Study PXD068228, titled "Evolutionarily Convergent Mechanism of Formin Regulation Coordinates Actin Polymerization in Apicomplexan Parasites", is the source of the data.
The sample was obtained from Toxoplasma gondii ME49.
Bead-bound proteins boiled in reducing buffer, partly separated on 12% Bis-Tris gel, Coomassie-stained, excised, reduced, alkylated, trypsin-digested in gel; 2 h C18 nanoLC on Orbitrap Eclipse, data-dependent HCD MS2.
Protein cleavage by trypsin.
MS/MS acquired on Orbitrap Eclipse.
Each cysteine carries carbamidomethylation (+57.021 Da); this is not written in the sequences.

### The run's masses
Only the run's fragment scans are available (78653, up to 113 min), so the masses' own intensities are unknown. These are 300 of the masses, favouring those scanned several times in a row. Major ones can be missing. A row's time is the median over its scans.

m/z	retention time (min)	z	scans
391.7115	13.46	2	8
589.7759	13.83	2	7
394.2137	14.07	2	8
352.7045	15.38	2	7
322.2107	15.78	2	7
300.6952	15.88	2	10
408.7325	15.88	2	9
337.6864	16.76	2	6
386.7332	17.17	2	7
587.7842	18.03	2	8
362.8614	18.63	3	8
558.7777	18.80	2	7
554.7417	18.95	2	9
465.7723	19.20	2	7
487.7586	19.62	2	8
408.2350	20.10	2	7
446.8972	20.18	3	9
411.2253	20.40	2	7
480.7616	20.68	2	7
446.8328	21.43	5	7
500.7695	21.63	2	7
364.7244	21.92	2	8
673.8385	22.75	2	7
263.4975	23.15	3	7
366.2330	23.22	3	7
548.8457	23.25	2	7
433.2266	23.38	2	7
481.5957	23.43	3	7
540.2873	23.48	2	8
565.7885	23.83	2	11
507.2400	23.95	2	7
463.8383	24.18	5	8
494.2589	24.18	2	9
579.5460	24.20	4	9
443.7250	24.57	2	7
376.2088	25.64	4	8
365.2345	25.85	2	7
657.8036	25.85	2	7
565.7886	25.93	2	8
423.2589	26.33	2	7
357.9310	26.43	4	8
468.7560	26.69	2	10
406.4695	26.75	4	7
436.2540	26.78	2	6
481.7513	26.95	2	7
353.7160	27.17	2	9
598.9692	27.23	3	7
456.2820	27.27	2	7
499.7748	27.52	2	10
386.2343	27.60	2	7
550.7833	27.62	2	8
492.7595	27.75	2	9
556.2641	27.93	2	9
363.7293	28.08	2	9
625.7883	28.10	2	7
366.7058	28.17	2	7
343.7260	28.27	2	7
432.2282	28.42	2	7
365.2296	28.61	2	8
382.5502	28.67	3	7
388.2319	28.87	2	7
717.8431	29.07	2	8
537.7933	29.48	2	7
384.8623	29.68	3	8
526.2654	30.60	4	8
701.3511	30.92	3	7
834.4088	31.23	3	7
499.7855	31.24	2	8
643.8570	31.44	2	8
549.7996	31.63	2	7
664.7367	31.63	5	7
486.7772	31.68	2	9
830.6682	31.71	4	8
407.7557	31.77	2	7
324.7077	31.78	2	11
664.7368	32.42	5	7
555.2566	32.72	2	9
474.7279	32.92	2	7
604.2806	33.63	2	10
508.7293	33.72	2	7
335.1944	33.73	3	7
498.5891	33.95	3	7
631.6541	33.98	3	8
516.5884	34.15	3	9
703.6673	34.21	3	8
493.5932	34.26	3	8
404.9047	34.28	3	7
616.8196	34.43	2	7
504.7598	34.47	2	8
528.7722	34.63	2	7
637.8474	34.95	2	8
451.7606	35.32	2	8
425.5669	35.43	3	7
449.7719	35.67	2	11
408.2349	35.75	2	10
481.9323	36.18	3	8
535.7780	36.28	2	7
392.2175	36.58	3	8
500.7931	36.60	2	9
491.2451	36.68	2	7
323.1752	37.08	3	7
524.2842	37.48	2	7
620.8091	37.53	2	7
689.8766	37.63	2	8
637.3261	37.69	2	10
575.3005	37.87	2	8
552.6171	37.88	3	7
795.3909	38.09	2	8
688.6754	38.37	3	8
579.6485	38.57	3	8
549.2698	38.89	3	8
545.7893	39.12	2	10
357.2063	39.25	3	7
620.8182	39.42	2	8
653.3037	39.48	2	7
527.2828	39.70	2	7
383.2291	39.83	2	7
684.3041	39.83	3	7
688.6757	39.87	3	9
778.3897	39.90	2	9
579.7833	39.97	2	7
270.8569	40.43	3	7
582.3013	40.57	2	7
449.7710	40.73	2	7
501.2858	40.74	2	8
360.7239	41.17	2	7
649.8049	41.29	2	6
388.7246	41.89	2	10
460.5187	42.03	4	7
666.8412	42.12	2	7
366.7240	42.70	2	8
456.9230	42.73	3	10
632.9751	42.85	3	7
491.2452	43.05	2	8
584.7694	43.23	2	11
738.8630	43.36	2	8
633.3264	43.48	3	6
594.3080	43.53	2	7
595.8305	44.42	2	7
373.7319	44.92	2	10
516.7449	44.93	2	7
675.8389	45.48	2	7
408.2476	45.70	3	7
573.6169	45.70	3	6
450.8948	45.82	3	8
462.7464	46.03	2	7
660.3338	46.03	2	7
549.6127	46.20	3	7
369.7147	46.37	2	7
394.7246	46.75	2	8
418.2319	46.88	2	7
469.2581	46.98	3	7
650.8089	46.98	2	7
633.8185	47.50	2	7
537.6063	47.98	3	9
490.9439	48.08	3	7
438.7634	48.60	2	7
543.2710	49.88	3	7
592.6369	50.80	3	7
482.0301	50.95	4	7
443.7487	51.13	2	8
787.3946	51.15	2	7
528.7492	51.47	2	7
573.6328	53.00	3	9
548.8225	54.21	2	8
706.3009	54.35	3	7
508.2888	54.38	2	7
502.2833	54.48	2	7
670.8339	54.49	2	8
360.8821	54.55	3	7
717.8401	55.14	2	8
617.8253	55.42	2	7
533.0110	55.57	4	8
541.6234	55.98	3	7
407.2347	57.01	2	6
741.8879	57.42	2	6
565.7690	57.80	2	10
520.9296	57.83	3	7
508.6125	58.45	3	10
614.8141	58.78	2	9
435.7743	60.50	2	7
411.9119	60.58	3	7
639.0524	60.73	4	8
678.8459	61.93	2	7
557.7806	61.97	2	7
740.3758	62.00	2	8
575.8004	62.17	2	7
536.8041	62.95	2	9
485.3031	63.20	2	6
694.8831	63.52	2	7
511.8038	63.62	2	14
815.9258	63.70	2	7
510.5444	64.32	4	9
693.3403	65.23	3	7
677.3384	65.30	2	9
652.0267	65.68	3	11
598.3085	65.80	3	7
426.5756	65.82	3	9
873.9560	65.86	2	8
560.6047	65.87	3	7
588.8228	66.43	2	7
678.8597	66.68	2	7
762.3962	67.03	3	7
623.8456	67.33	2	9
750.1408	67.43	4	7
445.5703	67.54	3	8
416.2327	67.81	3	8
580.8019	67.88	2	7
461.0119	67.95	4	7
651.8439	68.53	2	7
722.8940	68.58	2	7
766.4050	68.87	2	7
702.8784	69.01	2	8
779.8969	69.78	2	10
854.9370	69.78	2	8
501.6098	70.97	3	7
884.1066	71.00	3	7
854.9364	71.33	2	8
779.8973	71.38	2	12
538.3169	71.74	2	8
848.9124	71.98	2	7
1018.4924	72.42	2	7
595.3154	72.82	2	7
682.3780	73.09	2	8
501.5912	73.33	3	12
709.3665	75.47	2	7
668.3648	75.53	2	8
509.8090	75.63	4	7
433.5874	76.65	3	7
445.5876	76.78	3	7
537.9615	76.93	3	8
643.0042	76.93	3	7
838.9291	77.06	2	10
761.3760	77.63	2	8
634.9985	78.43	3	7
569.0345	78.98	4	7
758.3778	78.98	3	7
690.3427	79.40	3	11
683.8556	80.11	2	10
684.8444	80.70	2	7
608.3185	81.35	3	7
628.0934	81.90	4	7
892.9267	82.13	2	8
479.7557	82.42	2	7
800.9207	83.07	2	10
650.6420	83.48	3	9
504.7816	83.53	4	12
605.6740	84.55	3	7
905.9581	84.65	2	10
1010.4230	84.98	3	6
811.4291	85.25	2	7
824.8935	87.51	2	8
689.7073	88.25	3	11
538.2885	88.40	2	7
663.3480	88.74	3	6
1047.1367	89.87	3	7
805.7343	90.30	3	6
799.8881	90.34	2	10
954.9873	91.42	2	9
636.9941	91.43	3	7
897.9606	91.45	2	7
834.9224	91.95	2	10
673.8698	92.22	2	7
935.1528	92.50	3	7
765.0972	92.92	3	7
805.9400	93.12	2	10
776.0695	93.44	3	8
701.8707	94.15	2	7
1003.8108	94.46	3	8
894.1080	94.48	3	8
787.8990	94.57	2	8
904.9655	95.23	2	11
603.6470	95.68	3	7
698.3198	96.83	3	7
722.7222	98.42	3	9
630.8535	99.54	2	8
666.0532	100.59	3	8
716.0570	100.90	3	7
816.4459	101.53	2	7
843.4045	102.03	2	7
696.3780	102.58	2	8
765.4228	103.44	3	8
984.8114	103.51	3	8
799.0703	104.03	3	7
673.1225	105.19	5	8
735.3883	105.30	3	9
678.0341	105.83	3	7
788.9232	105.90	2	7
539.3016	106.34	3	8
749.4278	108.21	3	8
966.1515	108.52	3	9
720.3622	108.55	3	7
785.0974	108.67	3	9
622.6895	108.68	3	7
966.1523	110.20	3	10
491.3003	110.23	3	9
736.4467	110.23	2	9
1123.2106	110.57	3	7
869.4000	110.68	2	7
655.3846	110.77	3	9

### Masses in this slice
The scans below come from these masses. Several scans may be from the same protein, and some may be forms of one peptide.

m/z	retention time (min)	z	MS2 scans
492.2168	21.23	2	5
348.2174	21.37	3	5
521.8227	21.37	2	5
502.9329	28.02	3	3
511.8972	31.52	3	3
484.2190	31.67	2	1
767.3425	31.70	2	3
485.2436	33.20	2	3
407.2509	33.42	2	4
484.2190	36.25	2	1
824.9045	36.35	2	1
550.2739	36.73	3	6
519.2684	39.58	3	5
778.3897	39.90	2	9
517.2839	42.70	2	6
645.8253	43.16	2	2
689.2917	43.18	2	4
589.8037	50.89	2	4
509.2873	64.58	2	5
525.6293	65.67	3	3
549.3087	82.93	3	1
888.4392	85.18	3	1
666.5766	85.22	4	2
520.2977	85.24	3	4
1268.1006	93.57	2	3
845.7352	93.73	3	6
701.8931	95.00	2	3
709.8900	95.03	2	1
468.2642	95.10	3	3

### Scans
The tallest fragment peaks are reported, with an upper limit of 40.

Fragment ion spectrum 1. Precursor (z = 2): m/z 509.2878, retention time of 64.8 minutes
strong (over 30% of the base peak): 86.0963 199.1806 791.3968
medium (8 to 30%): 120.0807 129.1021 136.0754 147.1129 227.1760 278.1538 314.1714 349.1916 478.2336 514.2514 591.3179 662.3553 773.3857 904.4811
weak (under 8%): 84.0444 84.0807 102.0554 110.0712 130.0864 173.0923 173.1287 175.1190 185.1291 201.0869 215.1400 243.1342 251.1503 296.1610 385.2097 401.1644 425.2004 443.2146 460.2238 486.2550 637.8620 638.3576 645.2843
What each peak is:
- y1 +K, 147.1129
- y2 +M, 278.1538
- y3 +A, 349.1916
- y4 +E, 478.2336
- y5 +L, 591.3179
- y5++, 296.1610
- y6 +A, 662.3553
- y7 +E, 791.3968
- y8 +I, 904.4811
- b2 +LI, 227.1760
- y1-H2O, 129.1021
- y1-NH3, 130.0864
- y4-H2O, 460.2238
- y7-H2O, 773.3857
- a2, 199.1806
- int. EA-CO, 173.0923
- int. AL, 185.1291
- int. EA, 201.0869
- int. IE-CO, 215.1400
- int. IE, 243.1342
- int. IEA, 314.1714
- int. ALEA, 385.2097
- int. EALE, 443.2146
- immonium E-H2O, 84.0444
- immonium K-NH3, 84.0807
- immonium L/I, 86.0963
- immonium E, 102.0554
Plausible peptides: {"LIEALEAMK": "almost certain, 99%"}
Source protein: Transmembrane protein (TGME49_258870, S8F787)

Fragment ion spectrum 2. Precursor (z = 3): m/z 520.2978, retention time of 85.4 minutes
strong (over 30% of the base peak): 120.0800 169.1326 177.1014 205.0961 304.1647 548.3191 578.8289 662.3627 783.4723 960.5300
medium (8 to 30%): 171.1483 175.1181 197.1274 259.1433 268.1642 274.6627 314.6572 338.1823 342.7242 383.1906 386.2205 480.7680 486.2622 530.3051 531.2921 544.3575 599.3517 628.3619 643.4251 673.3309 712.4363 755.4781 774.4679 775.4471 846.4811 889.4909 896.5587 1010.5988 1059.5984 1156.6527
What each peak is:
- y1 +R, 175.1181
- y5, 544.3575
- y6 +V, 643.4251
- y7 +M, 774.4679
- y8 +D, 889.4909
- y9 +A, 960.5300
- y9++, 480.7680
- y10 +V, 1059.5984
- y10++, 530.3051
- y11 +P, 1156.6527
- y11++, 578.8289
- y12++ +V, 628.3619
- b2 +GF, 205.0961
- b3 +V, 304.1647
- b6 +VPV, 599.3517
- a2, 177.1014
- int. VP-CO, 169.1326
- int. VP, 197.1274
- int. PVA, 268.1642
- int. PVAD, 383.1906
- immonium F, 120.0800
Plausible peptides: {"GFVVPVADMVAAVKR": "almost certain, 99%"}
Source protein: Transmembrane protein (TGME49_258870, S8F787)

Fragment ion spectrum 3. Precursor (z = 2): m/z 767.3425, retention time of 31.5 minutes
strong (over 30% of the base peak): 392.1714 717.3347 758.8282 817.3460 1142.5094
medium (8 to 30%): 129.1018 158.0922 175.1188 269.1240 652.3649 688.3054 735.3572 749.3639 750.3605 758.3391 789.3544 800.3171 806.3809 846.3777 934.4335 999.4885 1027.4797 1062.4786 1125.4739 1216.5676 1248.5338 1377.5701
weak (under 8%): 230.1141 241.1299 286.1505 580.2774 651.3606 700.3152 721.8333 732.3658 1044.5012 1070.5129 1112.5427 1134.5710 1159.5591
What each peak is:
- y1 +R, 175.1188
- y3 +CG, 392.1714
- y6 +PID, 717.3347
- y7 +E, 846.3777
- y10 +WSE, 1248.5338
- y11 +E, 1377.5701
- b2 +RE, 286.1505
- b5 +WSE, 688.3054
- b6 +E, 817.3460
- b8 +PI, 1027.4797
- b9 +D, 1142.5094
- y1-NH3, 158.0922
- b2-NH3, 269.1240
- b6-NH3, 800.3171
- b9-NH3, 1125.4739
- a6, 789.3544
- a8, 999.4885
- precursor-H2O++, 758.3391
- precursor-NH3++, 758.8282
Plausible peptides: {"REWSEEPIDCGR": "almost certain, 99%"}
Source protein: Transmembrane protein (TGME49_258870, S8F787)

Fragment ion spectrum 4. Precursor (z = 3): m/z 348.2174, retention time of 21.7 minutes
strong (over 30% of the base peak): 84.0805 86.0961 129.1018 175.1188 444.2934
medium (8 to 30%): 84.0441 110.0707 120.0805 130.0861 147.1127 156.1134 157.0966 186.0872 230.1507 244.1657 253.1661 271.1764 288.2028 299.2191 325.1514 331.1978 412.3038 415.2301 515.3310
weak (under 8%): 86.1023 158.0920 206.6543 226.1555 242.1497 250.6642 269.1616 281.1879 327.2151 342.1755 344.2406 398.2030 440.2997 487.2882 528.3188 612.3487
What each peak is:
- y1 +R, 175.1188
- y2 +L, 288.2028
- y4 +GV, 444.2934
- y5 +A, 515.3310
- b2 +TK, 230.1507
- b4 +GQ, 415.2301
- b5 +L, 528.3188
- y1-NH3, 158.0920
- y2-NH3, 271.1764
- b3-H2O, 269.1616
- b4-NH3, 398.2030
- int. GV-CO, 129.1018
- int. GV, 157.0966
- int. GQ, 186.0872
- int. QL, 242.1497
- immonium Q-NH3, 84.0441
- immonium K-NH3, 84.0805
- immonium L/I, 86.0961
Plausible peptides: {"TKGQLAGVLR": "almost certain, 98%"}
Source protein: Transmembrane protein (TGME49_258870, S8F787)

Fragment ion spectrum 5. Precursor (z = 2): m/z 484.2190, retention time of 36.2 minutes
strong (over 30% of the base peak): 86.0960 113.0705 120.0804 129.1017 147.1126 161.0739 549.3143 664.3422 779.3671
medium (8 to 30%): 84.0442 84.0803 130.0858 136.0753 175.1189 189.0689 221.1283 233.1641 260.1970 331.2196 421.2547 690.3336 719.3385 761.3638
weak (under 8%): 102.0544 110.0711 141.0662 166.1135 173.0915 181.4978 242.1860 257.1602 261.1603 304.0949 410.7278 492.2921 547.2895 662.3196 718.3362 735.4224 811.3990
What each peak is:
- y1 +R, 175.1189
- y3 +FV, 421.2547
- y4 +A, 492.2921
- y5 +G, 549.3143
- y6 +D, 664.3422
- y7 +D, 779.3671
- b2 +GM, 189.0689
- b3 +D, 304.0949
- y2-NH3, 257.1602
- y7-H2O, 761.3638
- a2, 161.0739
- immonium F, 120.0804
Plausible peptides: {"GMDDGAFVR": "almost certain, 99%"}
Source protein: Transmembrane protein (TGME49_258870, S8F787)

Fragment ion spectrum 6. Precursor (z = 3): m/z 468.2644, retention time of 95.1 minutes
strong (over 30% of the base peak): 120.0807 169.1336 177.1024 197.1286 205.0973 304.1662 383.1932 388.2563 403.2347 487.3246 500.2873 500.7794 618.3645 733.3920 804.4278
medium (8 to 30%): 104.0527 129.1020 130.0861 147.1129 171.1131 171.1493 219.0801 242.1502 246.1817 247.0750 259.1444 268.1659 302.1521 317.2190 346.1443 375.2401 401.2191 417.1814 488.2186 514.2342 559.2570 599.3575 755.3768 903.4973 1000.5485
Relative to scan 2, this peptide measures about 156.10 Da lighter. Recurring here: scan 2's b2, b3 and b6. Moved by the same mass: scan 2's y5 to 388.2563 (y4 here), y6 to 487.3246 (y5 here), y7 to 618.3645 (y6 here), y8 to 733.3920 (y7 here), y9 to 804.4278 (y8 here).
What each peak is:
- y1 +K, 147.1129
- y2 +V, 246.1817
- y3 +A, 317.2190
- y4 +A, 388.2563
- y5 +V, 487.3246
- y6 +M, 618.3645
- y7 +D, 733.3920
- y8 +A, 804.4278
- y9 +V, 903.4973
- y10 +P, 1000.5485
- y10++, 500.7794
- b2 +GF, 205.0973
- b3 +V, 304.1662
- b4 +V, 403.2347
- b5 +P, 500.2873
- b6 +V, 599.3575
- y1-H2O, 129.1020
- y1-NH3, 130.0861
- a2, 177.1024
- a4, 375.2401
- int. VP-CO, 169.1336
- int. VA, 171.1131
- int. VP, 197.1286
- int. DM-CO, 219.0801
- int. VAA, 242.1502
- int. DM, 247.0750
- int. PVA, 268.1659
- int. MVA, 302.1521
- int. DMV, 346.1443
- int. PVAD, 383.1932
- int. VADM, 417.1814
- int. PVADM, 514.2342
- immonium M, 104.0527
- immonium F, 120.0807
Plausible peptides: {"GFVVPVADMVAAVK": "almost certain, 99%"}
Source protein: Transmembrane protein (TGME49_258870, S8F787)

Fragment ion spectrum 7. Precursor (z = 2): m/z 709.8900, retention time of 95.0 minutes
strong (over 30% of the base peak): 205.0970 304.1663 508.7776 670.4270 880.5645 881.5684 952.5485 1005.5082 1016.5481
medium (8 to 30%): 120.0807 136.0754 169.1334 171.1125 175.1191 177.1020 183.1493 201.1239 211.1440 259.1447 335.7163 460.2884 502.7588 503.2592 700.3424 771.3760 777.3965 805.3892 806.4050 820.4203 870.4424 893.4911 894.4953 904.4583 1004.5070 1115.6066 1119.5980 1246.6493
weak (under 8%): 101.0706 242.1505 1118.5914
Relative to scan 6, this peptide measures about 15.99 Da heavier. Shared peaks include scan 6's b2 and b3. Shifted by that mass, divided by the ion's charge: scan 6's y8 to 820.4203, y10 to 1016.5481, y10++ to 508.7776.
What each peak is:
- y8, 820.4203
- y10 +PV, 1016.5481
- y10++, 508.7776
- y11 +V, 1115.6066
- b2 +GF, 205.0970
- b3 +V, 304.1663
- y10-CH4SO, 952.5485
- a2, 177.1020
- int. VAA, 242.1505
- immonium F, 120.0807
Plausible peptides: {"GFVVPVADM(+15.99)VAAVK": "highly likely, 90%"}
Source protein: Transmembrane protein (TGME49_258870, S8F787)
Likely interfering peptide: TPPHTELLDLQPLPITALR (3+), giving y1 175.1191, y4 460.2884, y6 670.4270, y8 880.5645, b9 1004.5070

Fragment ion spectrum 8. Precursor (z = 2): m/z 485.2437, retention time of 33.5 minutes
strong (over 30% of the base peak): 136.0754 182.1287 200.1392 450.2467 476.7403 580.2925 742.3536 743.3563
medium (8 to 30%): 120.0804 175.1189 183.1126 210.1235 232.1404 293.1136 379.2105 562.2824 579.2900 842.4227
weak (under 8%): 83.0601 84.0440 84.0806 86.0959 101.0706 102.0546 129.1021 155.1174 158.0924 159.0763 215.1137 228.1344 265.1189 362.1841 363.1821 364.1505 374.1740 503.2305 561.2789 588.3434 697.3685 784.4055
What each peak is:
- y1 +R, 175.1189
- y2 +G, 232.1404
- y3 +F, 379.2105
- y4 +A, 450.2467
- y5 +E, 579.2900
- y6 +Y, 742.3536
- b2 +QV, 228.1344
- y1-NH3, 158.0924
- y2-NH3, 215.1137
- y3-NH3, 362.1841
- y5-H2O, 561.2789
- b2-H2O, 210.1235
- b3-NH3, 374.1740
- a1, 101.0706
- a2, 200.1392
- int. YE-CO, 265.1189
- int. YE, 293.1136
- int. YEA, 364.1505
- immonium E-H2O, 84.0440
- immonium E, 102.0546
- immonium F, 120.0804
- immonium Y, 136.0754
Plausible peptides: {"QVYEAFGR": "almost certain, 99%"}
Source protein: Transmembrane protein (TGME49_258870, S8F787)

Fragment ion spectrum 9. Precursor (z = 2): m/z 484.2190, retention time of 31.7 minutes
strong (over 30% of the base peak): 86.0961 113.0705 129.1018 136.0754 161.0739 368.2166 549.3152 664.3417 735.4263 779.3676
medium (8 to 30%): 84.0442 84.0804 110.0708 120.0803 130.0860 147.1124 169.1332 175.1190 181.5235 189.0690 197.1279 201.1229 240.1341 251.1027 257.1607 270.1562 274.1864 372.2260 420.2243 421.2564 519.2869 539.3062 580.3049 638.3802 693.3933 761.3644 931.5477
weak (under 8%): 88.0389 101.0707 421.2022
The same precursor as scan 5, but 5 min earlier. The peaks in common include scan 5's b2, y1, y3, y5, y6 and y7.
What each peak is:
- y1 +R, 175.1190
- y2 +V, 274.1864
- y3 +F, 421.2564
- y5 +GA, 549.3152
- y6 +D, 664.3417
- y7 +D, 779.3676
- b2 +GM, 189.0690
- y2-NH3, 257.1607
- y7-H2O, 761.3644
- a2, 161.0739
- immonium D, 88.0389
- immonium F, 120.0803
Plausible peptides: {"GMDDGAFVR": "almost certain, 99%"}
Source protein: Transmembrane protein (TGME49_258870, S8F787)

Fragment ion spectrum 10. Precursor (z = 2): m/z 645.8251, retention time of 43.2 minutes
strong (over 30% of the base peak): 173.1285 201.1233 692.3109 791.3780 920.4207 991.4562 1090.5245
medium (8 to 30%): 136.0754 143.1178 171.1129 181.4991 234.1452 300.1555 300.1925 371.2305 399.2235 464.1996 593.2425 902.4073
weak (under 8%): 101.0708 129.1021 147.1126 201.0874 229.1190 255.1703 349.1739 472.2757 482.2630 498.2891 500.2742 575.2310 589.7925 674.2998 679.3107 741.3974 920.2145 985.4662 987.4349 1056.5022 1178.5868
What each peak is:
- y1 +K, 147.1126
- y2 +S, 234.1452
- y3 +D, 349.1739
- y4 +D, 464.1996
- y5 +E, 593.2425
- y6 +V, 692.3109
- y7 +V, 791.3780
- y8 +E, 920.4207
- y9 +A, 991.4562
- y10 +V, 1090.5245
- b2 +TV, 201.1233
- b3 +V, 300.1925
- b4 +A, 371.2305
- b5 +E, 500.2742
- y1-H2O, 129.1021
- y5-H2O, 575.2310
- y6-H2O, 674.2998
- y8-H2O, 902.4073
- b5-H2O, 482.2630
- a2, 173.1285
- a5, 472.2757
- int. VA-CO, 143.1178
- int. VA, 171.1129
- int. AE, 201.0874
- int. EV, 229.1190
- int. VAE, 300.1555
- int. VVAE, 399.2235
Plausible peptides: {"TVVAEVVEDDSK": "almost certain, 99%"}
Source protein: Transmembrane protein (TGME49_258870, S8F787)

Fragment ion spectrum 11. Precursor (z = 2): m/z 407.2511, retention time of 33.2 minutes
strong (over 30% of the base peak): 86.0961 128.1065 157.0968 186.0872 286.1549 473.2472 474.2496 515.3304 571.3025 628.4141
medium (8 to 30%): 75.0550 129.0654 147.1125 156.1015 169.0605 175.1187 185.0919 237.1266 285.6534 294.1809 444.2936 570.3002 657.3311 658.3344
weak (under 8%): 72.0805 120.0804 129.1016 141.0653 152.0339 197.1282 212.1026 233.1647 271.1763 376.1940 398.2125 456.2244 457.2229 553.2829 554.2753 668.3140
Relative to scan 4, the neutral mass is about 229.14 Da lighter. The peaks in common include that scan's y1, y4 and y5. Moved by the same mass: scan 4's b4 to 186.0872 (b2 here).
What each peak is:
- y1 +R, 175.1187
- y4 +GVL, 444.2936
- y5 +A, 515.3304
- y6 +L, 628.4141
- b2 +GQ, 186.0872
- b2-NH3, 169.0605
- a3, 271.1763
- immonium V, 72.0805
- immonium L/I, 86.0961
Plausible peptides: {"GQLAGVLR": "almost certain, 99%"}
Source protein: Transmembrane protein (TGME49_258870, S8F787)

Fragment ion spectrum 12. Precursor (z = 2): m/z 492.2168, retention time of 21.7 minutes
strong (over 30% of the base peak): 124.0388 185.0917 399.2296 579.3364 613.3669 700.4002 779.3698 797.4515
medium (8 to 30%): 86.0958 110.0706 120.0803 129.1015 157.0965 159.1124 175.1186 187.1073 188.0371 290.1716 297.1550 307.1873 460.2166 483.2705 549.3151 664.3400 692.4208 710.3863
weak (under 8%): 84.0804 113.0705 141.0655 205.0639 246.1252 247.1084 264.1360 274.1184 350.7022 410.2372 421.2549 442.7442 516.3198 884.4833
Compared with scan 5, the neutral mass is about 16.00 Da heavier. The peaks in common include that scan's y1, y3, y5, y6 and y7. Shifted by that mass: scan 5's b2 to 205.0639.
What each peak is:
- y1 +R, 175.1186
- y3 +FV, 421.2549
- y5 +GA, 549.3151
- y6 +D, 664.3400
- y7 +D, 779.3698
- b2 +GM(+15.99), 205.0639
- b2-CH4SO, 141.0655
- precursor-CH4SO++, 460.2166
- immonium F, 120.0803
Plausible peptides: {"GM(+15.99)DDGAFVR": "almost certain, 99%"}
Source protein: Transmembrane protein (TGME49_258870, S8F787)

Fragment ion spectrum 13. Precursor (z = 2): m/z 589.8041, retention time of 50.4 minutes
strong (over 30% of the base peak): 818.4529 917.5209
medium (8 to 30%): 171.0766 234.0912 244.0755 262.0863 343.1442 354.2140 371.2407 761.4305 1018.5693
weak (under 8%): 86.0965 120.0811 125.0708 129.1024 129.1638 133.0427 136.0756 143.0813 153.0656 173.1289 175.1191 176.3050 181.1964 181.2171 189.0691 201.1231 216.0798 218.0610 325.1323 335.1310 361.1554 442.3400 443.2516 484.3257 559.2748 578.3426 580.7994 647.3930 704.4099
What each peak is:
- y1 +R, 175.1191
- y3 +PV, 371.2407
- y4 +L, 484.3257
- y5 +Y, 647.3930
- y6 +G, 704.4099
- y7 +G, 761.4305
- y8 +G, 818.4529
- y9 +V, 917.5209
- y10 +T, 1018.5693
- b2 +CT, 262.0863
- b3 +V, 361.1554
- y3-NH3, 354.2140
- b2-H2O, 244.0755
- b3-H2O, 343.1442
- a1, 133.0427
- a2, 234.0912
- precursor-H2O++, 580.7994
- int. TV-CO, 173.1289
- int. TV, 201.1231
- immonium L/I, 86.0965
- immonium Y, 136.0756
Plausible peptides: {"CTVGGGYLPVR": "almost certain, 99%"}
Source protein: Transmembrane protein (TGME49_258870, S8F787)

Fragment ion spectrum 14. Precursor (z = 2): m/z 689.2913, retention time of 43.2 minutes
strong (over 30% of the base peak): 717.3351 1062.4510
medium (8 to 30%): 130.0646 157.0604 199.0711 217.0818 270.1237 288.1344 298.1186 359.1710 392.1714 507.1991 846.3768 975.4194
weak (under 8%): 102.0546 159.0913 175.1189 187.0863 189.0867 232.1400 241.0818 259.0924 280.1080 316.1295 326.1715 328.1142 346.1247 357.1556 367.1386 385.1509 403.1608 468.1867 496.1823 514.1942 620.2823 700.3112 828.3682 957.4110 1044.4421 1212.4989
Relative to scan 3, this peptide measures about 156.10 Da lighter. Recurring here: scan 3's y1, y3, y6 and y7.
What each peak is:
- y1 +R, 175.1189
- y2 +G, 232.1400
- y3 +C, 392.1714
- y4 +D, 507.1991
- y5 +I, 620.2823
- y6 +P, 717.3351
- y6++, 359.1710
- y7 +E, 846.3768
- y8 +E, 975.4194
- y9 +S, 1062.4510
- b2 +EW, 316.1295
- b3 +S, 403.1608
- y6-NH3, 700.3112
- y7-H2O, 828.3682
- y8-H2O, 957.4110
- y9-H2O, 1044.4421
- b2-H2O, 298.1186
- b3-H2O, 385.1509
- b4-H2O, 514.1942
- a1, 102.0546
- a2, 288.1344
- int. SE-CO, 189.0867
- int. SE-H2O, 199.0711
- int. SE, 217.0818
- int. EE-H2O, 241.0818
- int. EE, 259.0924
- int. PID, 326.1715
- int. SEE-H2O, 328.1142
- int. SEE, 346.1247
- immonium W, 159.0913
Plausible peptides: {"EWSEEPIDCGR": "almost certain, 99%"}
Source protein: Transmembrane protein (TGME49_258870, S8F787)

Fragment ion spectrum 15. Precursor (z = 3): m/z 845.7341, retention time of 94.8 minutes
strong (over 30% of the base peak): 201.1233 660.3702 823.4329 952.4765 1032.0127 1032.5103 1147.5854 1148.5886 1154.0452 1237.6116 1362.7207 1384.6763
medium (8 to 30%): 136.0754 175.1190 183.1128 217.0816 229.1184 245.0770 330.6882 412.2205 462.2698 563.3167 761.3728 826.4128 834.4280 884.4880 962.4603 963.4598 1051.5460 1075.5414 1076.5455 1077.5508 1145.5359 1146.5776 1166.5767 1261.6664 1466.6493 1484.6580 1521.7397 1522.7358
What each peak is:
- y1 +R, 175.1190
- y4 +SIS, 462.2698
- y5 +T, 563.3167
- y6 +P, 660.3702
- y6++, 330.6882
- y7 +Y, 823.4329
- y7++, 412.2205
- y8 +E, 952.4765
- y9 +V, 1051.5460
- y10 +D, 1166.5767
- y11 +A, 1237.6116
- y12 +F, 1384.6763
- y13 +H, 1521.7397
- y13++, 761.3728
- y18++, 1032.0127
- y20++ +DE, 1154.0452
- b2 +EV, 229.1184
- b13, 1484.6580
- y20-NH3++, 1145.5359
- b13-H2O, 1466.6493
- a2, 201.1233
- int. DE-CO, 217.0816
- int. DE, 245.0770
- immonium Y, 136.0754
- y18++ iso1, 1032.5103
- y13 iso1, 1522.7358
Plausible peptides: {"EVDEGEELLHFADVEYPTSISR": "almost certain, 99%"}
Source protein: Transmembrane protein (TGME49_258870, S8F787)

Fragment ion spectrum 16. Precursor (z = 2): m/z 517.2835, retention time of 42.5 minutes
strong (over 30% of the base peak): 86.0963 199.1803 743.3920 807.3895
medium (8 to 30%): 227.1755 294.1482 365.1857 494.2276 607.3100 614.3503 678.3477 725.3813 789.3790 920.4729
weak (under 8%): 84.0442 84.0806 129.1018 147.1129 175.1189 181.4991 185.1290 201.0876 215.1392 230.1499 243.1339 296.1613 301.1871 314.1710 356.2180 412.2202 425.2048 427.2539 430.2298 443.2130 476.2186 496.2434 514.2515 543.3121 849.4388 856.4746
Against scan 1, the neutral mass is about 15.99 Da heavier. The peaks in common include scan 1's b2 and y1. Moved by the same mass: that scan's y2 to 294.1482, y3 to 365.1857, y4 to 494.2276, y5 to 607.3100, y6 to 678.3477.
What each peak is:
- y1 +K, 147.1129
- y2 +M(+15.99), 294.1482
- y3 +A, 365.1857
- y4 +E, 494.2276
- y5 +L, 607.3100
- y6 +A, 678.3477
- y7 +E, 807.3895
- y8 +I, 920.4729
- b2 +LI, 227.1755
- b3 +E, 356.2180
- b4 +A, 427.2539
- y1-H2O, 129.1018
- y2-CH4SO, 230.1499
- y3-CH4SO, 301.1871
- y4-CH4SO, 430.2298
- y4-H2O, 476.2186
- y5-CH4SO, 543.3121
- y6-CH4SO, 614.3503
- y7-CH4SO, 743.3920
- y7-H2O, 789.3790
- y8-CH4SO, 856.4746
- a2, 199.1803
- int. AL, 185.1290
- int. EA, 201.0876
- int. IE-CO, 215.1392
- int. IE, 243.1339
- int. IEA-H2O, 296.1613
- int. IEA, 314.1710
- int. EALE, 443.2130
- immonium E-H2O, 84.0442
- immonium K-NH3, 84.0806
- immonium L/I, 86.0963
Plausible peptides: {"LIEALEAM(+15.99)K": "almost certain, 99%"}
Source protein: Transmembrane protein (TGME49_258870, S8F787)

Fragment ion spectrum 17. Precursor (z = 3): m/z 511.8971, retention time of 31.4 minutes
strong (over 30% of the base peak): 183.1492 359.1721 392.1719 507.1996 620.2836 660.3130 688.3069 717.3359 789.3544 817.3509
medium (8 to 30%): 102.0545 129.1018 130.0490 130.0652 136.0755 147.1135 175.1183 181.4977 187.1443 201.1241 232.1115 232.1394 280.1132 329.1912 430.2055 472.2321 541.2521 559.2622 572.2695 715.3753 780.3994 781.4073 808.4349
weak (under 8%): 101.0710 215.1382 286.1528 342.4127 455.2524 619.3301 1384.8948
Same neutral mass as scan 3, at another charge and at about the same time. The peaks in common include scan 3's b2, b5, b6, y1, y3 and y6.
What each peak is:
- y1 +R, 175.1183
- y2 +G, 232.1394
- y3 +C, 392.1719
- y4 +D, 507.1996
- y5 +I, 620.2836
- y6 +P, 717.3359
- y6++, 359.1721
- b2 +RE, 286.1528
- b3 +W, 472.2321
- b4 +S, 559.2622
- b5 +E, 688.3069
- b6 +E, 817.3509
- b4-H2O, 541.2521
- a5, 660.3130
- a6, 789.3544
- immonium E, 102.0545
Plausible peptides: {"REWSEEPIDCGR": "almost certain, 99%"}
Source protein: Transmembrane protein (TGME49_258870, S8F787)

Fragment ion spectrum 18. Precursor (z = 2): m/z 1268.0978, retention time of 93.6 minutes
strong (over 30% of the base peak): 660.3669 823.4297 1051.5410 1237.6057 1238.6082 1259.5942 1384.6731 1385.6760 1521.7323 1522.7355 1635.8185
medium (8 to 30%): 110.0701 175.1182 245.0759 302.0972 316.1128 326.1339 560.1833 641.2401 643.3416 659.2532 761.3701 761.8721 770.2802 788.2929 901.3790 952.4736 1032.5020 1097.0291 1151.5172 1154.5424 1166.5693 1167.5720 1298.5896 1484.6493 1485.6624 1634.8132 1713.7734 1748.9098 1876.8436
Same neutral mass as scan 15, in a different charge state. The peaks in common include scan 15's y7, y8, y9, y10, y11, y12, y13 and y13++.
What each peak is:
- y1 +R, 175.1182
- y6, 660.3669
- y7 +Y, 823.4297
- y8 +E, 952.4736
- y9 +V, 1051.5410
- y10 +D, 1166.5693
- y11 +A, 1237.6057
- y12 +F, 1384.6731
- y13 +H, 1521.7323
- y13++, 761.3701
- y14 +L, 1634.8132
- b6, 659.2532
- b7 +E, 788.2929
- b8 +L, 901.3790
- b10 +LH, 1151.5172
- b11 +F, 1298.5896
- b13 +AD, 1484.6493
- y6-NH3, 643.3416
- b3-H2O, 326.1339
- b6-H2O, 641.2401
- b7-H2O, 770.2802
- precursor-NH3++, 1259.5942
- int. DE, 245.0759
- int. DEG, 302.0972
- int. EGE, 316.1128
- immonium H, 110.0701
- y13++ iso1, 761.8721
- y10 iso1, 1167.5720
- y11 iso1, 1238.6082
- y12 iso1, 1385.6760
- b13 iso1, 1485.6624
- y13 iso1, 1522.7355
Plausible peptides: {"EVDEGEELLHFADVEYPTSISR": "almost certain, 99%"}
Source protein: Transmembrane protein (TGME49_258870, S8F787)

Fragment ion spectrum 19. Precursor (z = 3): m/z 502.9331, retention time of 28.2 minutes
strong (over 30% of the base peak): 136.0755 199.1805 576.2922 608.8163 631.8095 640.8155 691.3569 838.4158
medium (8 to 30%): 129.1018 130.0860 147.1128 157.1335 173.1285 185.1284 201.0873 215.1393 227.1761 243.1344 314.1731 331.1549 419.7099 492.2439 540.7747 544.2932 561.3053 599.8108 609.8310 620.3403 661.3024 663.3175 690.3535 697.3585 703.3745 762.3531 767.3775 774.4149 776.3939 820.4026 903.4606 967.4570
Relative to scan 16, this peptide measures about 473.23 Da heavier. Shared peaks include that scan's b2 and y1. Moved by the same mass: scan 16's y2 to 767.3775 (y7 here), y3 to 838.4158 (y8 here), y4 to 967.4570 (y9 here).
What each peak is:
- y1 +K, 147.1128
- y5, 492.2439
- y6 +K, 620.3403
- y7 +M(+15.99), 767.3775
- y8 +A, 838.4158
- y8++, 419.7099
- y9 +E, 967.4570
- y10++ +L, 540.7747
- y11++ +A, 576.2922
- y12++ +E, 640.8155
- y13++ +I, 697.3585
- b2 +LI, 227.1761
- y1-H2O, 129.1018
- y1-NH3, 130.0860
- y7-CH4SO, 703.3745
- y8-CH4SO, 774.4149
- y8-H2O, 820.4026
- y9-CH4SO, 903.4606
- y11-CH4SO++, 544.2932
- y12-CH4SO++, 608.8163
- y12-H2O++, 631.8095
- a2, 199.1805
- int. AL-CO, 157.1335
- int. AL, 185.1284
- int. EA, 201.0873
- int. IE-CO, 215.1393
- int. IE, 243.1344
- int. IEA, 314.1731
Plausible peptides: {"LIEALEAM(+15.99)KGSNSK": "almost certain, 99%"}
Source protein: Transmembrane protein (TGME49_258870, S8F787)

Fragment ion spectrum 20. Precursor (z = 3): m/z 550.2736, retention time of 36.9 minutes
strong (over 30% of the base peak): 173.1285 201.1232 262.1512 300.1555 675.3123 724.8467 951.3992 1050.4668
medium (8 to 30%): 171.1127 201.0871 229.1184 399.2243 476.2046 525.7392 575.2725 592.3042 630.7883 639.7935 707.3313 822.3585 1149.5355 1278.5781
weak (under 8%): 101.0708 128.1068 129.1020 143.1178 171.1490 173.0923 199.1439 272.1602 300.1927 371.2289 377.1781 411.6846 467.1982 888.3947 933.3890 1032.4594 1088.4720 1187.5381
Relative to scan 10, this peptide measures about 358.16 Da heavier. The peaks in common include that scan's b2, b3 and b4. Moved by the same mass: scan 10's y2 to 592.3042 (y5 here), y3 to 707.3313 (y6 here), y4 to 822.3585 (y7 here), y5 to 951.3992 (y8 here), y6 to 1050.4668 (y9 here).
What each peak is:
- y2 +SR, 262.1512
- y3 +D, 377.1781
- y5 +SK, 592.3042
- y6 +D, 707.3313
- y7 +D, 822.3585
- y7++, 411.6846
- y8 +E, 951.3992
- y8++, 476.2046
- y9 +V, 1050.4668
- y9++, 525.7392
- y10 +V, 1149.5355
- y10++, 575.2725
- y11 +E, 1278.5781
- y11++, 639.7935
- y12++ +A, 675.3123
- y13++ +V, 724.8467
- b2 +TV, 201.1232
- b3 +V, 300.1927
- b4 +A, 371.2289
- y8-H2O, 933.3890
- y8-H2O++, 467.1982
- y9-H2O, 1032.4594
- y11-H2O++, 630.7883
- a2, 173.1285
- int. VA-CO, 143.1178
- int. VA, 171.1127
- int. VV-CO, 171.1490
- int. AE-CO, 173.0923
- int. VV, 199.1439
- int. AE, 201.0871
- int. EV, 229.1184
- int. VAE, 300.1555
- int. VVAE, 399.2243
Plausible peptides: {"TVVAEVVEDDSKDSR": "almost certain, 99%"}
Source protein: Transmembrane protein (TGME49_258870, S8F787)

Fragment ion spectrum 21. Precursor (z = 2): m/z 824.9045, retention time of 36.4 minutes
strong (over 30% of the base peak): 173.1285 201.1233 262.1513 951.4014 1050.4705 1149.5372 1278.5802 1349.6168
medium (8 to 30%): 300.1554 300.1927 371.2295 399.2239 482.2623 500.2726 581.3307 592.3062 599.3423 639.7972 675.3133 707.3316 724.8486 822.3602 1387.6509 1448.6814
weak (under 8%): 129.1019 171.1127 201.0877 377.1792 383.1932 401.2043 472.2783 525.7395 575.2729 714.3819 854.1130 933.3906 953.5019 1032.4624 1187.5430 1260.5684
The same neutral mass as scan 20, in a different charge state. Recurring here: scan 20's y9, y9++, y10, y10++, y11, y11++, y12++ and y13++.
What each peak is:
- y2 +SR, 262.1513
- y3 +D, 377.1792
- y5 +SK, 592.3062
- y6 +D, 707.3316
- y7 +D, 822.3602
- y8 +E, 951.4014
- y9 +V, 1050.4705
- y9++, 525.7395
- y10 +V, 1149.5372
- y10++, 575.2729
- y11 +E, 1278.5802
- y11++, 639.7972
- y12 +A, 1349.6168
- y12++, 675.3133
- y13 +V, 1448.6814
- y13++, 724.8486
- b2 +TV, 201.1233
- b3 +V, 300.1927
- b4 +A, 371.2295
- b5 +E, 500.2726
- b6 +V, 599.3423
- b13, 1387.6509
- y8-H2O, 933.3906
- y9-H2O, 1032.4624
- y11-H2O, 1260.5684
- b5-H2O, 482.2623
- b6-H2O, 581.3307
- a2, 173.1285
- a5, 472.2783
- int. VA, 171.1127
- int. AE, 201.0877
- int. VAE, 300.1554
- int. VVAE, 399.2239
Plausible peptides: {"TVVAEVVEDDSKDSR": "almost certain, 99%"}
Source protein: Transmembrane protein (TGME49_258870, S8F787)

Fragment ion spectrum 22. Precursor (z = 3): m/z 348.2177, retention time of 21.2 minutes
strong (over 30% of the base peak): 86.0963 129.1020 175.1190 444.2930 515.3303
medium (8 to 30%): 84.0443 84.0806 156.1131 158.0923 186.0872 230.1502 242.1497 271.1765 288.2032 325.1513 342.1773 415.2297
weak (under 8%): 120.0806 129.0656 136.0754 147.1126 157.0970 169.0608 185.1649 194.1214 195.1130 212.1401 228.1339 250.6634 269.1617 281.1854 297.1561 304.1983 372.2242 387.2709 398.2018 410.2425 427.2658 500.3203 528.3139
Same precursor as scan 4. The peaks in common include scan 4's b2, b4, b5, y1, y2, y4 and y5.
What each peak is:
- y1 +R, 175.1190
- y2 +L, 288.2032
- y3 +V, 387.2709
- y4 +G, 444.2930
- y5 +A, 515.3303
- b2 +TK, 230.1502
- b4 +GQ, 415.2297
- b5 +L, 528.3139
- y1-NH3, 158.0923
- y2-NH3, 271.1765
- y4-NH3, 427.2658
- b2-H2O, 212.1401
- b3-H2O, 269.1617
- b4-NH3, 398.2018
- a5, 500.3203
- int. AG, 129.0656
- int. GV-CO, 129.1020
- int. GV, 157.0970
- int. GQ, 186.0872
- int. AGV, 228.1339
- int. QL, 242.1497
- immonium Q-NH3, 84.0443
- immonium K-NH3, 84.0806
- immonium L/I, 86.0963
Plausible peptides: {"TKGQLAGVLR": "almost certain, 98%"}
Source protein: Transmembrane protein (TGME49_258870, S8F787)

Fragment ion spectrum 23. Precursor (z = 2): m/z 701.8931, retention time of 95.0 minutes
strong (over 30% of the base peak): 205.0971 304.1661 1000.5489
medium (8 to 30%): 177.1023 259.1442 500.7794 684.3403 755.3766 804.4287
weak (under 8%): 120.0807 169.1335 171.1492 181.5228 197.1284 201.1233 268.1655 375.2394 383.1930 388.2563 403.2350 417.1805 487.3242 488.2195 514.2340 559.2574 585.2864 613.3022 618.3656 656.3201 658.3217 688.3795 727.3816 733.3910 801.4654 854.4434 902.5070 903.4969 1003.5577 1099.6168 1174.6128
Same neutral mass as scan 6, in a different charge state and at about the same time. Shared peaks include that scan's y4, y5, y6, y7, y8, y9, y10 and y10++.
What each peak is:
- y4, 388.2563
- y5 +V, 487.3242
- y6 +M, 618.3656
- y7 +D, 733.3910
- y8 +A, 804.4287
- y9 +V, 903.4969
- y10 +P, 1000.5489
- y10++, 500.7794
- y11 +V, 1099.6168
- b2 +GF, 205.0971
- b3 +V, 304.1661
- b4 +V, 403.2350
- a2, 177.1023
- a4, 375.2394
- int. VP-CO, 169.1335
- int. VP, 197.1284
- int. PVA, 268.1655
- int. PVAD, 383.1930
- int. VADM, 417.1805
- int. PVADM, 514.2340
- int. PVADMV, 613.3022
- immonium F, 120.0807
Plausible peptides: {"GFVVPVADMVAAVK": "almost certain, 99%"}
Source protein: Transmembrane protein (TGME49_258870, S8F787)
Likely interfering peptide: DLGNTTLDWIVR (2+), giving y5 688.3795, y6 801.4654, y7 902.5070, y8 1003.5577

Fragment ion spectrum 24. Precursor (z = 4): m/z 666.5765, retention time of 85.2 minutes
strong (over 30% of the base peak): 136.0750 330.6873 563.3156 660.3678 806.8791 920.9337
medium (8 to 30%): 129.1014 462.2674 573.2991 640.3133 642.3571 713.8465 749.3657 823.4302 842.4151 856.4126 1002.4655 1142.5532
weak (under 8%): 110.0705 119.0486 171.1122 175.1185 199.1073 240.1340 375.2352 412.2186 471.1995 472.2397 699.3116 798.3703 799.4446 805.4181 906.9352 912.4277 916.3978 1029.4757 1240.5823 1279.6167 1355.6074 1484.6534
Compared with scan 18, the neutral mass is about 128.10 Da heavier. The peaks in common include scan 18's y1, y6 and y7. Moved by the same mass: that scan's b7 to 916.3978 (b8 here), b8 to 1029.4757 (b9 here), b10 to 1279.6167 (b11 here).
What each peak is:
- y1 +R, 175.1185
- y3 +IS, 375.2352
- y4 +S, 462.2674
- y5 +T, 563.3156
- y6 +P, 660.3678
- y6++, 330.6873
- y7 +Y, 823.4302
- y7++, 412.2186
- b4, 472.2397
- b8, 916.3978
- b9 +L, 1029.4757
- b10 +L, 1142.5532
- b11 +H, 1279.6167
- b11++, 640.3133
- b12++ +F, 713.8465
- b13++ +A, 749.3657
- b14++ +D, 806.8791
- b15++ +V, 856.4126
- b16++ +E, 920.9337
- b17++ +Y, 1002.4655
- y6-H2O, 642.3571
- y7-H2O, 805.4181
- b2-H2O, 240.1340
- b14-NH3++, 798.3703
- b16-NH3++, 912.4277
- int. PT-CO, 171.1122
- int. PT, 199.1073
- int. HFAD, 471.1995
- immonium H, 110.0705
- immonium Y, 136.0750
Plausible peptides: {"KEVDEGEELLHFADVEYPTSISR": "almost certain, 99%"}
Source protein: Transmembrane protein (TGME49_258870, S8F787)

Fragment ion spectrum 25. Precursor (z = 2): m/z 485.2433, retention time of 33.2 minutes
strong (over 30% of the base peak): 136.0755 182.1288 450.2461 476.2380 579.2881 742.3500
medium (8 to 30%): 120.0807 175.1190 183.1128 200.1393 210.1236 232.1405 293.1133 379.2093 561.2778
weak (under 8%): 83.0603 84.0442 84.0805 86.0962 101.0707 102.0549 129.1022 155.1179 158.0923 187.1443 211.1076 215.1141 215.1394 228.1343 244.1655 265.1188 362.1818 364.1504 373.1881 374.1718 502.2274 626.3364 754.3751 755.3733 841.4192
The same precursor as scan 8 and at about the same time. The peaks in common include scan 8's b2, y1, y2, y3, y4, y5 and y6.
What each peak is:
- y1 +R, 175.1190
- y2 +G, 232.1405
- y3 +F, 379.2093
- y4 +A, 450.2461
- y5 +E, 579.2881
- y6 +Y, 742.3500
- y7 +V, 841.4192
- b2 +QV, 228.1343
- y1-NH3, 158.0923
- y2-NH3, 215.1141
- y3-NH3, 362.1818
- y5-H2O, 561.2778
- b2-H2O, 210.1236
- b2-NH3, 211.1076
- b3-H2O, 373.1881
- b3-NH3, 374.1718
- b4-H2O, 502.2274
- a1, 101.0707
- a2, 200.1393
- precursor-H2O++, 476.2380
- int. YE-CO, 265.1188
- int. YE, 293.1133
- int. YEA, 364.1504
- immonium E-H2O, 84.0442
- immonium E, 102.0549
- immonium F, 120.0807
- immonium Y, 136.0755
Plausible peptides: {"QVYEAFGR": "almost certain, 99%"}
Source protein: Transmembrane protein (TGME49_258870, S8F787)

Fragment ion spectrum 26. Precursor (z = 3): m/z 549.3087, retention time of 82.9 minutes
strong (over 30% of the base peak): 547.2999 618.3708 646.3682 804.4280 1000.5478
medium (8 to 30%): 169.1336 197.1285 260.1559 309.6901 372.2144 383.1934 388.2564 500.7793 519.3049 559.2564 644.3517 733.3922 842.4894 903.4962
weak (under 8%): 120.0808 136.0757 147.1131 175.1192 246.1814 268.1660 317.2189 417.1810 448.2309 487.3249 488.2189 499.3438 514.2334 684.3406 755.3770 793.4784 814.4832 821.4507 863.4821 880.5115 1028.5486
Against scan 23, the neutral mass is about 243.13 Da heavier. Recurring here: that scan's y4, y5, y6, y7, y8, y9, y10 and y10++. Moved by the same mass: that scan's b2 to 448.2309 (b4 here), b3 to 547.2999 (b5 here), b4 to 646.3682 (b6 here).
What each peak is:
- y1 +K, 147.1131
- y2 +V, 246.1814
- y3 +A, 317.2189
- y4 +A, 388.2564
- y5 +V, 487.3249
- y6 +M, 618.3708
- y6++, 309.6901
- y7 +D, 733.3922
- y8 +A, 804.4280
- y9 +V, 903.4962
- y10 +P, 1000.5478
- y10++, 500.7793
- b4, 448.2309
- b5 +V, 547.2999
- b6 +V, 646.3682
- b7++ +P, 372.2144
- b8 +V, 842.4894
- b10 +AD, 1028.5486
- a5, 519.3049
- int. VP-CO, 169.1336
- int. VP, 197.1285
- int. PVA, 268.1660
- int. PVAD, 383.1934
- int. VADM, 417.1810
- int. PVADM, 514.2334
- immonium F, 120.0808
Plausible peptides: {"SRGFVVPVADMVAAVK": "almost certain, 99%"}
Source protein: Transmembrane protein (TGME49_258870, S8F787)

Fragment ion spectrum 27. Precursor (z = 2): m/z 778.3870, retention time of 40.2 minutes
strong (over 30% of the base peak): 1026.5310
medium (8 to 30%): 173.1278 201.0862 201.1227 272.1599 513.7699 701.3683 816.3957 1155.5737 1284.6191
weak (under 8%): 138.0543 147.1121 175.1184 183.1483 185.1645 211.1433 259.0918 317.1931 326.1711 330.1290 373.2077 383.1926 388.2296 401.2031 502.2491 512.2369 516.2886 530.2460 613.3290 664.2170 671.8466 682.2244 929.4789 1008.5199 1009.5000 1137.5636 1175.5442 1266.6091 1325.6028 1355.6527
What each peak is:
- y1 +R, 175.1184
- y3 +AA, 317.1931
- y4 +A, 388.2296
- y5 +Q, 516.2886
- y7 +GQ, 701.3683
- y8 +D, 816.3957
- y9 +L, 929.4789
- y10 +P, 1026.5310
- y10++, 513.7699
- y11 +E, 1155.5737
- y12 +E, 1284.6191
- y13 +A, 1355.6527
- b2 +SL, 201.1227
- b3 +A, 272.1599
- b4 +E, 401.2031
- b5 +E, 530.2460
- y10-H2O, 1008.5199
- y10-NH3, 1009.5000
- y11-H2O, 1137.5636
- y12-H2O, 1266.6091
- b4-H2O, 383.1926
- b5-H2O, 512.2369
- a2, 173.1278
- a4, 373.2077
- a5, 502.2491
- int. PL-CO, 183.1483
- int. AE, 201.0862
- int. PL, 211.1433
- int. EE, 259.0918
- int. PLD, 326.1711
- int. AEE, 330.1290
Plausible peptides: {"SLAEEPLDGQQAAAR": "almost certain, 99%"}
Source protein: Transmembrane protein (TGME49_258870, S8F787)

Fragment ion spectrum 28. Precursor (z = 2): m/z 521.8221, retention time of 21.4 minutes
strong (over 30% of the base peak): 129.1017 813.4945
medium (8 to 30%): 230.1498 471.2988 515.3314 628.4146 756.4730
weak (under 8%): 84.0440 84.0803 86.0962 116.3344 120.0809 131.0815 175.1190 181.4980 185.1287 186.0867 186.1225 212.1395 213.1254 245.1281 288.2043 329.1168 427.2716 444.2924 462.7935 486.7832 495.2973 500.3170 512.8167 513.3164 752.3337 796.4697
The same neutral mass as scan 4, in a different charge state and at about the same time. The peaks in common include scan 4's b2, y1, y2, y4 and y5.
What each peak is:
- y1 +R, 175.1190
- y2 +L, 288.2043
- y4 +GV, 444.2924
- y5 +A, 515.3314
- y6 +L, 628.4146
- y7 +Q, 756.4730
- y8 +G, 813.4945
- y9++ +K, 471.2988
- b2 +TK, 230.1498
- y8-NH3, 796.4697
- b2-H2O, 212.1395
- b2-NH3, 213.1254
- precursor-H2O++, 512.8167
- int. LA, 185.1287
- int. GQ, 186.0867
- int. KG, 186.1225
- immonium Q-NH3, 84.0440
- immonium K-NH3, 84.0803
- immonium L/I, 86.0962
- precursor-H2O++ iso1, 513.3164
Plausible peptides: {"TKGQLAGVLR": "almost certain, 99%"}
Source protein: Transmembrane protein (TGME49_258870, S8F787)

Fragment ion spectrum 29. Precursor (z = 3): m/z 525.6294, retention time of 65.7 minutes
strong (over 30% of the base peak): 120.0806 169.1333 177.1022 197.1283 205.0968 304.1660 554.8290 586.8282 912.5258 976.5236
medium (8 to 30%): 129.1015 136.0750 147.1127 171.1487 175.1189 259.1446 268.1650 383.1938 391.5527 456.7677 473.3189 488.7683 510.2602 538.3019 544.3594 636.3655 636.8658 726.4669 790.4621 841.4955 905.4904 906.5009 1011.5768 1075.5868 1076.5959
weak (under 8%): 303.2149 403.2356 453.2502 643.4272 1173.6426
Against scan 2, the neutral mass is about 15.99 Da heavier. Recurring here: scan 2's b2, b3, y1, y5 and y6. Shifted by that mass, divided by the ion's charge: that scan's y7 to 790.4621, y8 to 905.4904, y9 to 976.5236, y9++ to 488.7683, y10 to 1075.5868.
What each peak is:
- y1 +R, 175.1189
- y2 +K, 303.2149
- y4 +AV, 473.3189
- y5 +A, 544.3594
- y6 +V, 643.4272
- y7 +M(+15.99), 790.4621
- y8 +D, 905.4904
- y8++, 453.2502
- y9 +A, 976.5236
- y9++, 488.7683
- y10 +V, 1075.5868
- y10++, 538.3019
- y11++ +P, 586.8282
- y12++ +V, 636.3655
- b2 +GF, 205.0968
- b3 +V, 304.1660
- b4 +V, 403.2356
- y7-CH4SO, 726.4669
- y8-CH4SO, 841.4955
- y9-CH4SO, 912.5258
- y9-CH4SO++, 456.7677
- y11-CH4SO++, 554.8290
- a2, 177.1022
- int. VP-CO, 169.1333
- int. VP, 197.1283
- int. PVA, 268.1650
- int. PVAD, 383.1938
- immonium F, 120.0806
- y8 iso1, 906.5009
Plausible peptides: {"GFVVPVADM(+15.99)VAAVKR": "almost certain, 99%"}
Source protein: Transmembrane protein (TGME49_258870, S8F787)

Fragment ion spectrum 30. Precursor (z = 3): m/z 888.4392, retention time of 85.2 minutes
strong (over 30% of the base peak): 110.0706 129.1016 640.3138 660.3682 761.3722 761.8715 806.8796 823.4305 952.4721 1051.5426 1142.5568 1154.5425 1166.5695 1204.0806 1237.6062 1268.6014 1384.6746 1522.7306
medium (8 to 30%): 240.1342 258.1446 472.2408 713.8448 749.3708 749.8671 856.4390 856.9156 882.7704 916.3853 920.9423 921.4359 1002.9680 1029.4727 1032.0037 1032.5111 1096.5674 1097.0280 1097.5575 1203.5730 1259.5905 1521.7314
Same neutral mass as scan 24, at another charge and at about the same time. Recurring here: that scan's b10, b11++, b12++, b13++, b14++, b16++, y6 and y7.
What each peak is:
- y6, 660.3682
- y7 +Y, 823.4305
- y8 +E, 952.4721
- y9 +V, 1051.5426
- y10 +D, 1166.5695
- y11 +A, 1237.6062
- y12 +F, 1384.6746
- y13 +H, 1521.7314
- y13++, 761.3722
- y18++, 1032.0037
- y21++ +VDE, 1203.5730
- b2 +KE, 258.1446
- b4 +VD, 472.2408
- b8, 916.3853
- b9 +L, 1029.4727
- b10 +L, 1142.5568
- b11++ +H, 640.3138
- b12++ +F, 713.8448
- b13++ +A, 749.3708
- b14++ +D, 806.8796
- b16++ +VE, 920.9423
- y22-NH3++, 1259.5905
- b2-H2O, 240.1342
- immonium H, 110.0706
- b13++ iso1, 749.8671
- y13++ iso1, 761.8715
- b16++ iso1, 921.4359
- y18++ iso1, 1032.5111
- y13 iso1, 1522.7306
Plausible peptides: {"KEVDEGEELLHFADVEYPTSISR": "highly likely, 90%"}
Source protein: Transmembrane protein (TGME49_258870, S8F787)

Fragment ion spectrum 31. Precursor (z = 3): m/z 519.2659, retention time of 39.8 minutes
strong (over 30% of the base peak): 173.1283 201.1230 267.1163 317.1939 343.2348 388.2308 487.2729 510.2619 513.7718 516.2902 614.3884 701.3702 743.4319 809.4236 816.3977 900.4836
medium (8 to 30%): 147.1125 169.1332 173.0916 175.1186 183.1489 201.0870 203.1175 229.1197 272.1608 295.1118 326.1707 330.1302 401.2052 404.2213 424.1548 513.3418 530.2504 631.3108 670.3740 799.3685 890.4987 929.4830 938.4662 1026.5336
The same neutral mass as scan 27, in a different charge state and at about the same time. Shared peaks include that scan's y3, y4, y5, y7, y8, y9, y10 and y10++.
What each peak is:
- y1 +R, 175.1186
- y3 +AA, 317.1939
- y4 +A, 388.2308
- y5 +Q, 516.2902
- y7 +GQ, 701.3702
- y8 +D, 816.3977
- y9 +L, 929.4830
- y10 +P, 1026.5336
- y10++, 513.7718
- b2 +SL, 201.1230
- b3 +A, 272.1608
- b4 +E, 401.2052
- b5 +E, 530.2504
- y8-NH3, 799.3685
- a2, 173.1283
- int. AE-CO, 173.0916
- int. AE, 201.0870
- int. LD, 229.1197
- int. PLD, 326.1707
- int. AEE, 330.1302
Plausible peptides: {"SLAEEPLDGQQAAAR": "highly likely, 90%"}
Source protein: Transmembrane protein (TGME49_258870, S8F787)
Likely interfering peptide: M(+15.99)FETAVPVK (2+), giving y1 147.1125, b2 295.1118, y3 343.2348, b3 424.1548, y5 513.3418, y6 614.3884, y7 743.4319, y8 890.4987

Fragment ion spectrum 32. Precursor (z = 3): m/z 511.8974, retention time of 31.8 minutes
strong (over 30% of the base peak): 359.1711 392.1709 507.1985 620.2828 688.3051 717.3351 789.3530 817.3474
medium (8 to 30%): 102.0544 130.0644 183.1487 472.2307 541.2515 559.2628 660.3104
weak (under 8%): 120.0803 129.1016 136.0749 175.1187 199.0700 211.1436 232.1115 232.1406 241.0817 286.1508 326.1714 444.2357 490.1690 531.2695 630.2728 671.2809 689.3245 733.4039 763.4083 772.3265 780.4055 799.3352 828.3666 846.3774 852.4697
Same neutral mass as scan 3, at another charge and at about the same time. The peaks in common include scan 3's b2, b5, b6, y1, y3, y6 and y7.
What each peak is:
- y1 +R, 175.1187
- y2 +G, 232.1406
- y3 +C, 392.1709
- y4 +D, 507.1985
- y5 +I, 620.2828
- y6 +P, 717.3351
- y6++, 359.1711
- y7 +E, 846.3774
- b2 +RE, 286.1508
- b3 +W, 472.2307
- b4 +S, 559.2628
- b5 +E, 688.3051
- b6 +E, 817.3474
- y4-NH3, 490.1690
- y7-H2O, 828.3666
- b4-H2O, 541.2515
- b5-NH3, 671.2809
- b6-H2O, 799.3352
- a3, 444.2357
- a4, 531.2695
- a5, 660.3104
- a6, 789.3530
- int. PI-CO, 183.1487
- int. PI, 211.1436
- int. PID, 326.1714
- immonium E, 102.0544
Plausible peptides: {"REWSEEPIDCGR": "almost certain, 99%"}
Source protein: Transmembrane protein (TGME49_258870, S8F787)

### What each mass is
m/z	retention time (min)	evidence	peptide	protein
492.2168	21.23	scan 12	GM(+15.99)DDGAFVR	Transmembrane protein (S8F787)
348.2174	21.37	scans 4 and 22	TKGQLAGVLR	Transmembrane protein (S8F787)
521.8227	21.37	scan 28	TKGQLAGVLR	Transmembrane protein (S8F787)
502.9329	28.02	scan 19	LIEALEAM(+15.99)KGSNSK	Transmembrane protein (S8F787)
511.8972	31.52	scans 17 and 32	REWSEEPIDCGR	Transmembrane protein (S8F787)
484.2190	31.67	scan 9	GMDDGAFVR	Transmembrane protein (S8F787)
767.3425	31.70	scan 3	REWSEEPIDCGR	Transmembrane protein (S8F787)
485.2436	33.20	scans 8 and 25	QVYEAFGR	Transmembrane protein (S8F787)
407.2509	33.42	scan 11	GQLAGVLR	Transmembrane protein (S8F787)
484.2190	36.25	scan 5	GMDDGAFVR	Transmembrane protein (S8F787)
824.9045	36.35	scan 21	TVVAEVVEDDSKDSR	Transmembrane protein (S8F787)
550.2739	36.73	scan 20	TVVAEVVEDDSKDSR	Transmembrane protein (S8F787)
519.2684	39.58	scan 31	SLAEEPLDGQQAAAR	Transmembrane protein (S8F787)
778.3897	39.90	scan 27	SLAEEPLDGQQAAAR	Transmembrane protein (S8F787)
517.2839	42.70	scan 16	LIEALEAM(+15.99)K	Transmembrane protein (S8F787)
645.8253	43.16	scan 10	TVVAEVVEDDSK	Transmembrane protein (S8F787)
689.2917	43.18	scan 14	EWSEEPIDCGR	Transmembrane protein (S8F787)
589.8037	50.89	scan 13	CTVGGGYLPVR	Transmembrane protein (S8F787)
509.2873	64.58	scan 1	LIEALEAMK	Transmembrane protein (S8F787)
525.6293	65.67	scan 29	GFVVPVADM(+15.99)VAAVKR	Transmembrane protein (S8F787)
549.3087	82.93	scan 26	SRGFVVPVADMVAAVK	Transmembrane protein (S8F787)
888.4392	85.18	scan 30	KEVDEGEELLHFADVEYPTSISR	Transmembrane protein (S8F787)
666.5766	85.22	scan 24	KEVDEGEELLHFADVEYPTSISR	Transmembrane protein (S8F787)
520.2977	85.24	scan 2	GFVVPVADMVAAVKR	Transmembrane protein (S8F787)
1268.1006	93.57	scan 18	EVDEGEELLHFADVEYPTSISR	Transmembrane protein (S8F787)
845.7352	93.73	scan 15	EVDEGEELLHFADVEYPTSISR	Transmembrane protein (S8F787)
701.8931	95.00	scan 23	GFVVPVADMVAAVK	Transmembrane protein (S8F787)
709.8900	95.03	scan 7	GFVVPVADM(+15.99)VAAVK	Transmembrane protein (S8F787)
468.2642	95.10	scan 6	GFVVPVADMVAAVK	Transmembrane protein (S8F787)

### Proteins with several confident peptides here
- Scans 1, 2, 3, 4, 5, 6, 7, 8, 9, 10, 11, 12, 13, 14, 15, 16, 17, 18, 19, 20, 21, 22, 23, 24, 25, 26, 27, 28, 29, 30, 31 and 32: 17 peptides of Transmembrane protein (TGME49_258870, S8F787). These scans cover residues 309-316, 321-335, 354-362, 382-405, 465-479, 485-523 and 527-549 of its 916 residues.